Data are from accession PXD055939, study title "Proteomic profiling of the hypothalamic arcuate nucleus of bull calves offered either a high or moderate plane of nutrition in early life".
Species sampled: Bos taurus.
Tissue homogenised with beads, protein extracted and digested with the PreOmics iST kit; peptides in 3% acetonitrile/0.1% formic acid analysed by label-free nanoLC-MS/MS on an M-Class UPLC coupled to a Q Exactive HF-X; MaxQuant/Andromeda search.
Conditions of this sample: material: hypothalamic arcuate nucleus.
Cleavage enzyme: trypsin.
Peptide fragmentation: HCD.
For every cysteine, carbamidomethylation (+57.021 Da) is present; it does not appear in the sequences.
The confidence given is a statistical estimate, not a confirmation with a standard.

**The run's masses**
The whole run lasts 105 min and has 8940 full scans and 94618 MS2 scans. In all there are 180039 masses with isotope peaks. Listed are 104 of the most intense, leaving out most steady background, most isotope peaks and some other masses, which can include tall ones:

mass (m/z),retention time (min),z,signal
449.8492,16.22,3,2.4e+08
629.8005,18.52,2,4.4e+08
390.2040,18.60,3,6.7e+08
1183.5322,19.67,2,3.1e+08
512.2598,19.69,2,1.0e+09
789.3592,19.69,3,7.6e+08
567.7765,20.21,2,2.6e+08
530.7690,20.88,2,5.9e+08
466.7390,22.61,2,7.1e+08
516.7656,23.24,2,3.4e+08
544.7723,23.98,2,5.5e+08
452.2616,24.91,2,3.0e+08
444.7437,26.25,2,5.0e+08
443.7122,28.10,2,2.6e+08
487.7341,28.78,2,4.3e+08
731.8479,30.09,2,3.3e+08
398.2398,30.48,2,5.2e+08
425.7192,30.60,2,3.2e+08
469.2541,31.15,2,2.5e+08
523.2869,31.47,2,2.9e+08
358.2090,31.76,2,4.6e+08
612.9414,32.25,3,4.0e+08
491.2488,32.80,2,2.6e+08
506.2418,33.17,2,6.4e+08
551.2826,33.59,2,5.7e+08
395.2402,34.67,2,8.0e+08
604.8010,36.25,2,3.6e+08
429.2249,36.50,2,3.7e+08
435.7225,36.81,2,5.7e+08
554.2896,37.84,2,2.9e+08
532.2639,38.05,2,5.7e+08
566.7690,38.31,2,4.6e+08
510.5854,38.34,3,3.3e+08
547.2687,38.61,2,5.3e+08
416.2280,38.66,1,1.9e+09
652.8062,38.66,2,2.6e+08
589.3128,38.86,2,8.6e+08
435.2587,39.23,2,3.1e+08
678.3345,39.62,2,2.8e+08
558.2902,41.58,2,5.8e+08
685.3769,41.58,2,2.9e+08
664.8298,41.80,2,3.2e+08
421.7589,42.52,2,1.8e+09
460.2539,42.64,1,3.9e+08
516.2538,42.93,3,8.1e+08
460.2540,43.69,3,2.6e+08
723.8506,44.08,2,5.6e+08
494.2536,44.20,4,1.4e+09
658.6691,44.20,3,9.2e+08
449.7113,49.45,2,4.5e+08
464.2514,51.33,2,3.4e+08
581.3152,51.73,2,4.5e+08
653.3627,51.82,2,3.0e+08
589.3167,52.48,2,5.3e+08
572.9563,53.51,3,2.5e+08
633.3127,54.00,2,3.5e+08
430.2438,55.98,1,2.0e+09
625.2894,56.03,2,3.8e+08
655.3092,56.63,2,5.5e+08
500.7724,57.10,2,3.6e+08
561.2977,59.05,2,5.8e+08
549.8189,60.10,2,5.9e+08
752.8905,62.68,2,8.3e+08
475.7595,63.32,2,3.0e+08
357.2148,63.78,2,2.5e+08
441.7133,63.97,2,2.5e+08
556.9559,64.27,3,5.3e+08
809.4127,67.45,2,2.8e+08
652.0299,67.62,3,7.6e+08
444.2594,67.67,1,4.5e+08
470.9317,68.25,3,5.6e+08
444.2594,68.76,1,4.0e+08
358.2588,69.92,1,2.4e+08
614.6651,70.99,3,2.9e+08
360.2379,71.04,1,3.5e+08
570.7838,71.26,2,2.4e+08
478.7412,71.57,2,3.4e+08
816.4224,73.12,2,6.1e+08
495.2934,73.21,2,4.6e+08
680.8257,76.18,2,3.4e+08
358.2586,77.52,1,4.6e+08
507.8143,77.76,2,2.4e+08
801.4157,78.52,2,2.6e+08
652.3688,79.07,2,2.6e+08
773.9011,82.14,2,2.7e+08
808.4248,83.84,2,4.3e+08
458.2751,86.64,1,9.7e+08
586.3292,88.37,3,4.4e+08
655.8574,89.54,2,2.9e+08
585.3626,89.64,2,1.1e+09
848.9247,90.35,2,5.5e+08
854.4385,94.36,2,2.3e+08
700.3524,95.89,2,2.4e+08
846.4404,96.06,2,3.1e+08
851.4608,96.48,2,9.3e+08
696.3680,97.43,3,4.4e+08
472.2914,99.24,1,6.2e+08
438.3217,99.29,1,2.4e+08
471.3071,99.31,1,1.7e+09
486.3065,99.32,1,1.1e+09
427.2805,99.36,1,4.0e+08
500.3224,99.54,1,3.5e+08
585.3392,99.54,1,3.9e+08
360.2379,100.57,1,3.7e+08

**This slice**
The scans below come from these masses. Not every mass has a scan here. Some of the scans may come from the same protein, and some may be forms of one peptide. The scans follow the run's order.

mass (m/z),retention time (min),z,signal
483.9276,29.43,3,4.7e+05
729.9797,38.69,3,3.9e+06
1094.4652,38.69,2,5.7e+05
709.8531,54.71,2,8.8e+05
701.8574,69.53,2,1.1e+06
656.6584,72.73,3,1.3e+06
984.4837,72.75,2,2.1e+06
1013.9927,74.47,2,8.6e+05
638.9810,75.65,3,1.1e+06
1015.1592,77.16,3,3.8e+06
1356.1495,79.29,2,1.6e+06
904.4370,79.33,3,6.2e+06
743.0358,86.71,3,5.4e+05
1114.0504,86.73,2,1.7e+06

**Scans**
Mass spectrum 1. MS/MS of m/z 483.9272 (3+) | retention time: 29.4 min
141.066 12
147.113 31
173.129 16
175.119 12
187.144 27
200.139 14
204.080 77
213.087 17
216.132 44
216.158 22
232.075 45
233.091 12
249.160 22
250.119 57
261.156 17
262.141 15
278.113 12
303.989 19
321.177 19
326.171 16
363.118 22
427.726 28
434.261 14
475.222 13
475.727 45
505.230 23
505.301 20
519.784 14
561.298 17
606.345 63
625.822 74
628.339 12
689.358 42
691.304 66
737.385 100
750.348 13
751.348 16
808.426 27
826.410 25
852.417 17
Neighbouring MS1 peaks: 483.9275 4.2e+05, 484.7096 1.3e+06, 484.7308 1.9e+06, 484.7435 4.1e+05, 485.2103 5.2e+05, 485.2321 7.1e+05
Rank 1: AKPDLVHQEAVDK
How sure: 0.99
Protein: Microtubule-associated protein (MAP2, F1MEW3)
Peak labels:
141.066 12 ?
147.113 31 y1
173.129 16 ?
175.119 12 ?
187.144 27 ?
200.139 14 b2
204.080 77 ?
213.087 17 ?
216.132 44 ?
216.158 22 ?
232.075 45 ?
233.091 12 ?
249.160 22 ?
250.119 57 ?
261.156 17 ?
262.141 15 y2
278.113 12 ?
303.989 19 ?
321.177 19 ?
326.171 16 int. PDL
363.118 22 ?
427.726 28 ?
434.261 14 ?
475.222 13 ?
475.727 45 ?
505.230 23 ?
505.301 20 ?
519.784 14 y9(2+)
561.298 17 y5
606.345 63 ?
625.822 74 y11(2+)
628.339 12 ?
689.358 42 y6
691.304 66 ?
737.385 100 ?
750.348 13 ?
751.348 16 ?
808.426 27 ?
826.410 25 y7
852.417 17 ?

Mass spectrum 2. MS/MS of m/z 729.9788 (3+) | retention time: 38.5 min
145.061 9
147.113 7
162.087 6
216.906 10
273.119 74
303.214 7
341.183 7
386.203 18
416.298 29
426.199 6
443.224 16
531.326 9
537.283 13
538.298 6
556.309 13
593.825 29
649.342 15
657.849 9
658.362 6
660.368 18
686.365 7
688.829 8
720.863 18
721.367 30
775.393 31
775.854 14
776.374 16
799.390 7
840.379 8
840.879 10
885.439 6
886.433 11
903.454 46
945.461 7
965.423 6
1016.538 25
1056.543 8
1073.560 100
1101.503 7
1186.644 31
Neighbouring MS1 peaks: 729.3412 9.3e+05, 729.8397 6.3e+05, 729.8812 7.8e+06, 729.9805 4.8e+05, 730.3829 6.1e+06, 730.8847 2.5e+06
Rank 1: EESYESSGEHESLTM[+15.9949]ESLK
How sure: 0.90
Protein: Microtubule-associated protein (MAP2, F1MEW3)
Peak labels:
145.061 9 ?
147.113 7 y1
162.087 6 ?
216.906 10 ?
273.119 74 ?
303.214 7 ?
341.183 7 ?
386.203 18 ?
416.298 29 ?
426.199 6 ?
443.224 16 ?
531.326 9 ?
537.283 13 ?
538.298 6 ?
556.309 13 ?
593.825 29 ?
649.342 15 ?
657.849 9 ?
658.362 6 ?
660.368 18 ?
686.365 7 ?
688.829 8 y12(2+)
720.863 18 ?
721.367 30 ?
775.393 31 ?
775.854 14 y14(2+)
776.374 16 ?
799.390 7 ?
840.379 8 y15(2+)
840.879 10 y15(2+) M+1
885.439 6 ?
886.433 11 ?
903.454 46 ?
945.461 7 ?
965.423 6 y17(2+)
1016.538 25 ?
1056.543 8 ?
1073.560 100 ?
1101.503 7 ?
1186.644 31 ?
Probable co-eluting peptide: SGQLGLQDEDLRK/2 at m/z 729.88, with b2 at 145.061; b3 at 273.119; y2 at 303.214; b4 at 386.203; y3 at 416.298; b5 at 443.224; y4 at 531.326; b6 at 556.309; y5 at 660.368; y6 at 775.393; b8 at 799.390; y7 at 903.454; y8 at 1016.538; y9 at 1073.560; y10 at 1186.644

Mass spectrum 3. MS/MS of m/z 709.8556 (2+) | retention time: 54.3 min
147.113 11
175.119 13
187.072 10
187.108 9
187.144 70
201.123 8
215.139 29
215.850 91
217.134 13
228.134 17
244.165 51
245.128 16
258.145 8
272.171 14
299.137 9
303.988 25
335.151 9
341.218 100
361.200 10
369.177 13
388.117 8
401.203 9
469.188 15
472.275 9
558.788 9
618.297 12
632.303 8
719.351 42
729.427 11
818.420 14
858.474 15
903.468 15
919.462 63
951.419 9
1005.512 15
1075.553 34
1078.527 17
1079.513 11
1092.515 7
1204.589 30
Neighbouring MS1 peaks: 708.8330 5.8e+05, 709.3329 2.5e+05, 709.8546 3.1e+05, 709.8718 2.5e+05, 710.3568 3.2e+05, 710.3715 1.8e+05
Rank 1: ADVQM[+15.9949]EFIQPPK
How sure: 0.99
Protein: Microtubule-associated protein (MAP2, F1MEW3)
Peak labels:
147.113 11 y1
175.119 13 ?
187.072 10 b2
187.108 9 ?
187.144 70 ?
201.123 8 ?
215.139 29 ?
215.850 91 ?
217.134 13 ?
228.134 17 ?
244.165 51 y2
245.128 16 ?
258.145 8 a3
272.171 14 ?
299.137 9 ?
303.988 25 ?
335.151 9 ?
341.218 100 y3
361.200 10 ?
369.177 13 ?
388.117 8 ?
401.203 9 ?
469.188 15 ?
472.275 9 ?
558.788 9 ?
618.297 12 ?
632.303 8 ?
719.351 42 ?
729.427 11 y6
818.420 14 ?
858.474 15 y7
903.468 15 ?
919.462 63 ?
951.419 9 ?
1005.512 15 y8
1075.553 34 ?
1078.527 17 ?
1079.513 11 ?
1092.515 7 ?
1204.589 30 ?
Probable co-eluting peptide: TIEGVTVTSQMPR/2 at m/z 709.87, with y1 at 175.119; b2 at 215.139; y2 at 272.171; b4 at 401.203; y6 at 719.351; y7 at 818.420; y8 at 919.462; y10 at 1075.553

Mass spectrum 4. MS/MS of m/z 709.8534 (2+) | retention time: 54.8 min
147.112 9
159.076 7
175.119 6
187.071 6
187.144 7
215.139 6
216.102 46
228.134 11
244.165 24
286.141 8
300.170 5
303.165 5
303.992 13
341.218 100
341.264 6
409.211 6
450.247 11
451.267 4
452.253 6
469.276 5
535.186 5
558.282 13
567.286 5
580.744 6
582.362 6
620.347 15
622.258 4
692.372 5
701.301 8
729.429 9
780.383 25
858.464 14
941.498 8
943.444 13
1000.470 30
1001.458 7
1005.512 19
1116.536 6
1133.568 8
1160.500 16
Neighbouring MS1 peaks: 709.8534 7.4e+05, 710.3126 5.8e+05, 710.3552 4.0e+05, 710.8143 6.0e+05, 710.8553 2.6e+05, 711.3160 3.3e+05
Same precursor as scan 3. The peaks in common include scan 3's b2, y1, y2, y3, y6, y7 and y8.
Rank 1: ADVQM[+15.9949]EFIQPPK
How sure: 0.99
Protein: Microtubule-associated protein (MAP2, F1MEW3)
Peak labels:
147.112 9 y1
159.076 7 a2
175.119 6 ?
187.071 6 b2
187.144 7 ?
215.139 6 ?
216.102 46 ?
228.134 11 int. VQ
244.165 24 y2
286.141 8 b3
300.170 5 ?
303.165 5 ?
303.992 13 ?
341.218 100 y3
341.264 6 ?
409.211 6 ?
450.247 11 ?
451.267 4 y4-18
452.253 6 y4-17
469.276 5 y4
535.186 5 ?
558.282 13 y9-18(2+)
567.286 5 y9(2+)
580.744 6 ?
582.362 6 y5
620.347 15 ?
622.258 4 ?
692.372 5 ?
701.301 8 ?
729.429 9 y6
780.383 25 ?
858.464 14 y7
941.498 8 ?
943.444 13 ?
1000.470 30 ?
1001.458 7 ?
1005.512 19 y8
1116.536 6 y9-17
1133.568 8 y9
1160.500 16 ?

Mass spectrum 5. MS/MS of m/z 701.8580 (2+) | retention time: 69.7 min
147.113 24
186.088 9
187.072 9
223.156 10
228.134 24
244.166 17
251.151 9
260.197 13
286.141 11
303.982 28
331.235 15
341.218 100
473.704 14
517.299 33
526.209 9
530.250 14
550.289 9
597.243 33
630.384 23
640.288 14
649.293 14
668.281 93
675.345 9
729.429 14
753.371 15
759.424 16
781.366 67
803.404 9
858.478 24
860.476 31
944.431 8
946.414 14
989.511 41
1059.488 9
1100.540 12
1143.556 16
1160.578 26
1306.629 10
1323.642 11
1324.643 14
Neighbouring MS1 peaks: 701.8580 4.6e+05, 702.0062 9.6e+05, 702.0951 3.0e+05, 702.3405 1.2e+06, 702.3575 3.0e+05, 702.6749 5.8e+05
Against scan 4, the neutral mass is about 15.99 Da lighter. Recurring here: that scan's b2, b3, y1, y2, y3, y6 and y7. Shifted by that mass: scan 4's y8 to 989.511.
Rank 1: ADVQMEFIQPPK
How sure: 0.99
Protein: Microtubule-associated protein (MAP2, F1MEW3)
Peak labels:
147.113 24 y1
186.088 9 ?
187.072 9 b2
223.156 10 ?
228.134 24 ?
244.166 17 y2
251.151 9 ?
260.197 13 ?
286.141 11 b3
303.982 28 ?
331.235 15 ?
341.218 100 y3
473.704 14 ?
517.299 33 ?
526.209 9 ?
530.250 14 ?
550.289 9 y9-18(2+)
597.243 33 ?
630.384 23 ?
640.288 14 ?
649.293 14 ?
668.281 93 ?
675.345 9 ?
729.429 14 y6
753.371 15 ?
759.424 16 ?
781.366 67 ?
803.404 9 ?
858.478 24 y7
860.476 31 ?
944.431 8 ?
946.414 14 ?
989.511 41 y8
1059.488 9 ?
1100.540 12 y9-17
1143.556 16 ?
1160.578 26 ?
1306.629 10 ?
1323.642 11 ?
1324.643 14 ?
Probable co-eluting peptide: HIDCAAIYGNETEIGEALK/3 at m/z 702.01, with b2 at 251.151; y2 at 260.197; y3 at 331.235; y5 at 517.299; b4 at 526.209; b5 at 597.243; y6 at 630.384; b6 at 668.281; y7 at 759.424; b7 at 781.366; y8 at 860.476; b8 at 944.431; y11 at 1160.578; y12 at 1323.642

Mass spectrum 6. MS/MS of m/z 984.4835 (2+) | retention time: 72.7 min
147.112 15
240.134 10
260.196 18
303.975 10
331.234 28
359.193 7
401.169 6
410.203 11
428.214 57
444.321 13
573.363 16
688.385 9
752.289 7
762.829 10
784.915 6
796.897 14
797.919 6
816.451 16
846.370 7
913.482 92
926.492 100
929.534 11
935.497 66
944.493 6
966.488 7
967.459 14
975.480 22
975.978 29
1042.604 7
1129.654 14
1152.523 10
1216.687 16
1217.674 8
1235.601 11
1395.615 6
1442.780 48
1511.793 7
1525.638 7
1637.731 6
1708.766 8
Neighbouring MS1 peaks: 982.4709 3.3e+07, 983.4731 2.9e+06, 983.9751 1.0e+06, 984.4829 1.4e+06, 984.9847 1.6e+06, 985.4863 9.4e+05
Rank 1: KETS[+79.9663]PESSLIQDEIAIK
How sure: 0.99
Protein: Microtubule-associated protein (MAP2, F1MEW3)
Peak labels:
147.112 15 y1
240.134 10 b2-18
260.196 18 y2
303.975 10 ?
331.234 28 y3
359.193 7 b3
401.169 6 int. PESS
410.203 11 ?
428.214 57 b4-98
444.321 13 y4
573.363 16 y5
688.385 9 y6
752.289 7 b6
762.829 10 b13(2+)
784.915 6 ?
796.897 14 ?
797.919 6 ?
816.451 16 y7
846.370 7 b15-17(2+)
913.482 92 ?
926.492 100 ?
929.534 11 y8
935.497 66 prec-98(2+)
944.493 6 ?
966.488 7 ?
967.459 14 ?
975.480 22 prec-18(2+)
975.978 29 prec-17(2+)
1042.604 7 y9
1129.654 14 y10
1152.523 10 b10
1216.687 16 y11
1217.674 8 ?
1235.601 11 ?
1395.615 6 b12
1442.780 48 y13
1511.793 7 y14-98
1525.638 7 ?
1637.731 6 b14
1708.766 8 b15

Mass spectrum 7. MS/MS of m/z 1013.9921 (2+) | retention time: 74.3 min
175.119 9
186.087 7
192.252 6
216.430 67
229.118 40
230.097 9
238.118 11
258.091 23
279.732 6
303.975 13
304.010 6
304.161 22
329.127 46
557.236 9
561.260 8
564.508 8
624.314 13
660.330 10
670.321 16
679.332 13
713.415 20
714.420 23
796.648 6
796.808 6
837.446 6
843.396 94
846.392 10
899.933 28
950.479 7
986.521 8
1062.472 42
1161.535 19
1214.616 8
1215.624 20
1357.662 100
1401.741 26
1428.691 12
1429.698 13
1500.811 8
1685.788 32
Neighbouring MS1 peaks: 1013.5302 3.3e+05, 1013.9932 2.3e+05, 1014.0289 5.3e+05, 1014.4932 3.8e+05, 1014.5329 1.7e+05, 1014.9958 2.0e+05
Rank 1: VEIPCAPVVSEADVAADER
How sure: 0.99
Protein: Microtubule-associated protein (MAP2, F1MEW3)
Peak labels:
175.119 9 y1
186.087 7 ?
192.252 6 ?
216.430 67 ?
229.118 40 b2
230.097 9 int. PC-28
238.118 11 ?
258.091 23 int. PC
279.732 6 ?
303.975 13 ?
304.010 6 ?
304.161 22 y2
329.127 46 int. PCA
557.236 9 ?
561.260 8 y5
564.508 8 ?
624.314 13 int. PCAPVV
660.330 10 y6
670.321 16 b6
679.332 13 y13(2+)
713.415 20 ?
714.420 23 ?
796.648 6 ?
796.808 6 ?
837.446 6 ?
843.396 94 y16(2+)
846.392 10 y8
899.933 28 y17(2+)
950.479 7 ?
986.521 8 ?
1062.472 42 y10
1161.535 19 y11
1214.616 8 ?
1215.624 20 ?
1357.662 100 y13
1401.741 26 ?
1428.691 12 y14
1429.698 13 y14 M+1
1500.811 8 ?
1685.788 32 y16

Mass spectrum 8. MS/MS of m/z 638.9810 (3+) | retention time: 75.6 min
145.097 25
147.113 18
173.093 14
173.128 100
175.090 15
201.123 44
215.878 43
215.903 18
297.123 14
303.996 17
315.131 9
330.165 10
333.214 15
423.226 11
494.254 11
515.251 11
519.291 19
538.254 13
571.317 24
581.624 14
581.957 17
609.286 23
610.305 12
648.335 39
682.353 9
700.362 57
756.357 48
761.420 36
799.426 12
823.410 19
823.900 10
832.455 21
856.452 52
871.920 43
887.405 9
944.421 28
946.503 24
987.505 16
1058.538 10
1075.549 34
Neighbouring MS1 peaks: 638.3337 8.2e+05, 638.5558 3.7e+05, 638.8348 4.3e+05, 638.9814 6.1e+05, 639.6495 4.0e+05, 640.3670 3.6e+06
Rank 1: TAPPEVDAFMGVESSHLK
How sure: 0.90
Protein: Microtubule-associated protein (MAP2, F1MEW3)
Peak labels:
145.097 25 a2
147.113 18 y1
173.093 14 b2
173.128 100 ?
175.090 15 ?
201.123 44 ?
215.878 43 ?
215.903 18 ?
297.123 14 ?
303.996 17 ?
315.131 9 ?
330.165 10 ?
333.214 15 ?
423.226 11 int. PPEV
494.254 11 y9(2+)
515.251 11 ?
519.291 19 ?
538.254 13 int. PPEVD
571.317 24 y5
581.624 14 ?
581.957 17 ?
609.286 23 int. PPEVDA
610.305 12 ?
648.335 39 ?
682.353 9 y6-18
700.362 57 y6
756.357 48 ?
761.420 36 ?
799.426 12 y7
823.410 19 y15(2+)
823.900 10 ?
832.455 21 ?
856.452 52 y8
871.920 43 y16(2+)
887.405 9 ?
944.421 28 ?
946.503 24 ?
987.505 16 y9
1058.538 10 ?
1075.549 34 ?

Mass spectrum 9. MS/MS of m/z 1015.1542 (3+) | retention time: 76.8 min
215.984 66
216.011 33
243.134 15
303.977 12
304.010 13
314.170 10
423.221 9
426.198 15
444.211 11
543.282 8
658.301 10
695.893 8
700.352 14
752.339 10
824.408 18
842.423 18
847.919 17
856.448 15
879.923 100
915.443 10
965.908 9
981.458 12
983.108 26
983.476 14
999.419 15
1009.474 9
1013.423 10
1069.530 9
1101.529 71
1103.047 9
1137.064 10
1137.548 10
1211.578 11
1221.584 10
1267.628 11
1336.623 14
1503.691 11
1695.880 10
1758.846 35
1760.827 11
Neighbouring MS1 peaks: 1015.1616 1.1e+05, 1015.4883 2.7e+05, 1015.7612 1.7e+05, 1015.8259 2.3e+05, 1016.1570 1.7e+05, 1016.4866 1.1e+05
Rank 1: LEATQDLAPSSTAPPEVDAFM[+15.9949]GVESSHLK
How sure: 0.90
Protein: Microtubule-associated protein (MAP2, F1MEW3)
Peak labels:
215.984 66 ?
216.011 33 ?
243.134 15 b2
303.977 12 ?
304.010 13 ?
314.170 10 b3
423.221 9 int. PPEV
426.198 15 ?
444.211 11 int. PSSTA
543.282 8 b5
658.301 10 b6
695.893 8 ?
700.352 14 y6
752.339 10 ?
824.408 18 b8-18
842.423 18 b8
847.919 17 y16-64(2+)
856.448 15 y8
879.923 100 y16(2+)
915.443 10 y17(2+)
965.908 9 ?
981.458 12 ?
983.108 26 ?
983.476 14 ?
999.419 15 ?
1009.474 9 y19(2+)
1013.423 10 ?
1069.530 9 ?
1101.529 71 y21(2+)
1103.047 9 ?
1137.064 10 ?
1137.548 10 ?
1211.578 11 ?
1221.584 10 y11
1267.628 11 b13-18
1336.623 14 y12
1503.691 11 ?
1695.880 10 ?
1758.846 35 y16
1760.827 11 ?

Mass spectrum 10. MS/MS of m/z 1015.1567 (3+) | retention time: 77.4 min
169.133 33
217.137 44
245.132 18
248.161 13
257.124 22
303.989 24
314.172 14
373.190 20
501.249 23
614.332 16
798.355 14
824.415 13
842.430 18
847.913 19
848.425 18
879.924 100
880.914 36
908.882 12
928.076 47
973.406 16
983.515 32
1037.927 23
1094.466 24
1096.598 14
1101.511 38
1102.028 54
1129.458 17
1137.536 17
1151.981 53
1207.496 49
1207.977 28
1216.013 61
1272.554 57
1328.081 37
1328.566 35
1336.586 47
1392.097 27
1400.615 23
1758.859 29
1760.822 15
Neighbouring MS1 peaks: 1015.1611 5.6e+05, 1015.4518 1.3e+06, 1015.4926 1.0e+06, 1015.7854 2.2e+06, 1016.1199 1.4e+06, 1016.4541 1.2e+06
Same precursor as scan 9. The peaks in common include scan 9's b3, b8, y16 and y16(2+).
Rank 1: LEATQDLAPSSTAPPEVDAFM[+15.9949]GVESSHLK
How sure: 0.60
Protein: Microtubule-associated protein (MAP2, F1MEW3), if the peptide is right
Peak labels:
169.133 33 ?
217.137 44 ?
245.132 18 ?
248.161 13 ?
257.124 22 ?
303.989 24 ?
314.172 14 b3
373.190 20 ?
501.249 23 ?
614.332 16 ?
798.355 14 ?
824.415 13 b8-18
842.430 18 b8
847.913 19 ?
848.425 18 ?
879.924 100 y16(2+)
880.914 36 ?
908.882 12 ?
928.076 47 ?
973.406 16 ?
983.515 32 ?
1037.927 23 ?
1094.466 24 ?
1096.598 14 ?
1101.511 38 ?
1102.028 54 ?
1129.458 17 ?
1137.536 17 ?
1151.981 53 ?
1207.496 49 ?
1207.977 28 ?
1216.013 61 ?
1272.554 57 ?
1328.081 37 ?
1328.566 35 ?
1336.586 47 ?
1392.097 27 ?
1400.615 23 ?
1758.859 29 y16
1760.822 15 ?
Probable co-eluting peptide: LMQQLQDLEECREELDTDEYEETK/3 at m/z 1015.45, with b2 at 245.132; y2 at 248.161; b3 at 373.190; b4 at 501.249; b5 at 614.332; y6 at 798.355; y9 at 1129.458

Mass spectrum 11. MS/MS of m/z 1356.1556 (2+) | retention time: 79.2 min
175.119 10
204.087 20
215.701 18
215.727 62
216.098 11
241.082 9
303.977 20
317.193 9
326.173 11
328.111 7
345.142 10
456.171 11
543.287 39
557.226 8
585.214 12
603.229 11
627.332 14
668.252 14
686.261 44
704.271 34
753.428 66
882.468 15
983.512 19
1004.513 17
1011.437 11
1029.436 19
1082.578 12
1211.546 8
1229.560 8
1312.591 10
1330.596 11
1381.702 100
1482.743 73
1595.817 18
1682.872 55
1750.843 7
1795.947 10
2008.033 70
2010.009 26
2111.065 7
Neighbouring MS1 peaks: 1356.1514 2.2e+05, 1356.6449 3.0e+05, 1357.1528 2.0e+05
Rank 1: EESQETPDISITPSDVTEPLPEAAR
How sure: 0.99
Protein: Microtubule-associated protein (MAP2, F1MEW3)
Peak labels:
175.119 10 y1
204.087 20 ?
215.701 18 ?
215.727 62 ?
216.098 11 int. SQ
241.082 9 b2-18
303.977 20 ?
317.193 9 y3
326.173 11 int. PDI
328.111 7 b3-18
345.142 10 int. ESQ
456.171 11 b4-18
543.287 39 y5
557.226 8 ?
585.214 12 b5-18
603.229 11 b5
627.332 14 int. PDISIT
668.252 14 ?
686.261 44 b6-18
704.271 34 b6
753.428 66 y7
882.468 15 y8
983.512 19 y9
1004.513 17 y19(2+)
1011.437 11 b9-18
1029.436 19 b9
1082.578 12 y10
1211.546 8 b11-18
1229.560 8 b11
1312.591 10 b12-18
1330.596 11 b12
1381.702 100 y13
1482.743 73 y14
1595.817 18 y15
1682.872 55 y16
1750.843 7 ?
1795.947 10 y17
2008.033 70 y19
2010.009 26 ?
2111.065 7 ?

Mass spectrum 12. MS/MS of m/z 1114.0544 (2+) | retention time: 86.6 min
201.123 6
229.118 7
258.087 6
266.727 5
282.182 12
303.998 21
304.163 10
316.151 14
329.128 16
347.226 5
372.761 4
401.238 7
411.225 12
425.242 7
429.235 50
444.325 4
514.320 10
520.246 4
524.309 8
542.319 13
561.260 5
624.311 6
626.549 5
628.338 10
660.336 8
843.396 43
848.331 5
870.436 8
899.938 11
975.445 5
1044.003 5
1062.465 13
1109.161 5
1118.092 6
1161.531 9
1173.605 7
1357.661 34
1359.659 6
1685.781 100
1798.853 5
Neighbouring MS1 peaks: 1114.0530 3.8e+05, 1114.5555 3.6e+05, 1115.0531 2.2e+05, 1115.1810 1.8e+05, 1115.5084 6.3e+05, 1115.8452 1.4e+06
Compared with scan 7, the neutral mass is about 200.12 Da heavier. Shared peaks include that scan's y5, y6, y10, y11, y13, y16, y16(2+) and y17(2+). Moved by the same mass: scan 7's b2 to 429.235 (b4 here), b6 to 870.436 (b8 here).
Rank 1: LSVEIPCAPVVSEADVAADER
How sure: 0.99
Protein: Microtubule-associated protein (MAP2, F1MEW3)
Peak labels:
201.123 6 b2
229.118 7 int. VE
258.087 6 ?
266.727 5 ?
282.182 12 b3-18
303.998 21 ?
304.163 10 y2
316.151 14 int. SVE
329.128 16 int. PCA
347.226 5 ?
372.761 4 ?
401.238 7 a4
411.225 12 b4-18
425.242 7 ?
429.235 50 b4
444.325 4 ?
514.320 10 a5
520.246 4 ?
524.309 8 b5-18
542.319 13 b5
561.260 5 y5
624.311 6 ?
626.549 5 ?
628.338 10 ?
660.336 8 y6
843.396 43 y16(2+)
848.331 5 ?
870.436 8 b8
899.938 11 y17(2+)
975.445 5 y9
1044.003 5 ?
1062.465 13 y10
1109.161 5 ?
1118.092 6 ?
1161.531 9 y11
1173.605 7 ?
1357.661 34 y13
1359.659 6 ?
1685.781 100 y16
1798.853 5 y17

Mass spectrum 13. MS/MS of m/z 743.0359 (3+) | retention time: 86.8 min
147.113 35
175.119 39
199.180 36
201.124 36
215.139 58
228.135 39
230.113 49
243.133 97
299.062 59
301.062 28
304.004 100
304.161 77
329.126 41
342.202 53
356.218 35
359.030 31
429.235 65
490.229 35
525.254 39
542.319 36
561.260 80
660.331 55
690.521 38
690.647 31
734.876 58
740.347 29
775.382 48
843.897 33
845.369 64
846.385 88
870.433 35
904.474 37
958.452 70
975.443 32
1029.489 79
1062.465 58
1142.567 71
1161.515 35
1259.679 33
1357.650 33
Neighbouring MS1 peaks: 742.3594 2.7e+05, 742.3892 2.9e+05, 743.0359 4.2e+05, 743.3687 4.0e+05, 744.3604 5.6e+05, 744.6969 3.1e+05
The same neutral mass as scan 12, at another charge and at about the same time. The peaks in common include scan 12's b8, y2, y5, y6, y9, y10, y11 and y13.
Rank 1: LSVEIPCAPVVSEADVAADER
How sure: 0.99
Protein: Microtubule-associated protein (MAP2, F1MEW3)
Peak labels:
147.113 35 ?
175.119 39 y1
199.180 36 ?
201.124 36 b2
215.139 58 ?
228.135 39 ?
230.113 49 ?
243.133 97 ?
299.062 59 ?
301.062 28 ?
304.004 100 ?
304.161 77 y2
329.126 41 int. PCA
342.202 53 ?
356.218 35 ?
359.030 31 ?
429.235 65 b4
490.229 35 y4
525.254 39 ?
542.319 36 b5
561.260 80 y5
660.331 55 y6
690.521 38 ?
690.647 31 ?
734.876 58 ?
740.347 29 ?
775.382 48 ?
843.897 33 ?
845.369 64 ?
846.385 88 y8
870.433 35 b8
904.474 37 ?
958.452 70 ?
975.443 32 y9
1029.489 79 ?
1062.465 58 y10
1142.567 71 ?
1161.515 35 y11
1259.679 33 ?
1357.650 33 y13
Probable co-eluting peptide: ELVLALYDYQEK/2 at m/z 742.39, with y1 at 147.113; b2 at 243.133; b3 at 342.202; y6 at 845.369; y7 at 958.452; y8 at 1029.489; y9 at 1142.567

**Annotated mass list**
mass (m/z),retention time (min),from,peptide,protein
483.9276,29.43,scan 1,AKPDLVHQEAVDK,MAP2
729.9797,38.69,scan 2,EESYESSGEHESLTM[+15.9949]ESLK,MAP2
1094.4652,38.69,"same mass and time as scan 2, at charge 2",EESYESSGEHESLTM[+15.9949]ESLK,MAP2
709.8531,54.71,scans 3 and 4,ADVQM[+15.9949]EFIQPPK,MAP2
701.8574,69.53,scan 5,ADVQMEFIQPPK,MAP2
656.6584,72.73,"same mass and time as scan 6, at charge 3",KETS[+79.9663]PESSLIQDEIAIK,MAP2
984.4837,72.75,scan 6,KETS[+79.9663]PESSLIQDEIAIK,MAP2
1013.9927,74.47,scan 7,VEIPCAPVVSEADVAADER,MAP2
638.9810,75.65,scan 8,TAPPEVDAFMGVESSHLK,MAP2
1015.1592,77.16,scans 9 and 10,LEATQDLAPSSTAPPEVDAFM[+15.9949]GVESSHLK,MAP2
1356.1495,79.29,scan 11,EESQETPDISITPSDVTEPLPEAAR,MAP2
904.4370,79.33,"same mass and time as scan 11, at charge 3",EESQETPDISITPSDVTEPLPEAAR,MAP2
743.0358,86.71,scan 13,LSVEIPCAPVVSEADVAADER,MAP2
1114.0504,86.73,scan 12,LSVEIPCAPVVSEADVAADER,MAP2

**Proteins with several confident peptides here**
- Scans 1, 2, 3, 4, 5, 6, 7, 8, 9, 11, 12 and 13: 9 peptides of Microtubule-associated protein (MAP2, F1MEW3). These scans cover residues 1247-1275, 1290-1321 and 1327-1401 of its 2001 residues. Scan 10 may belong here too.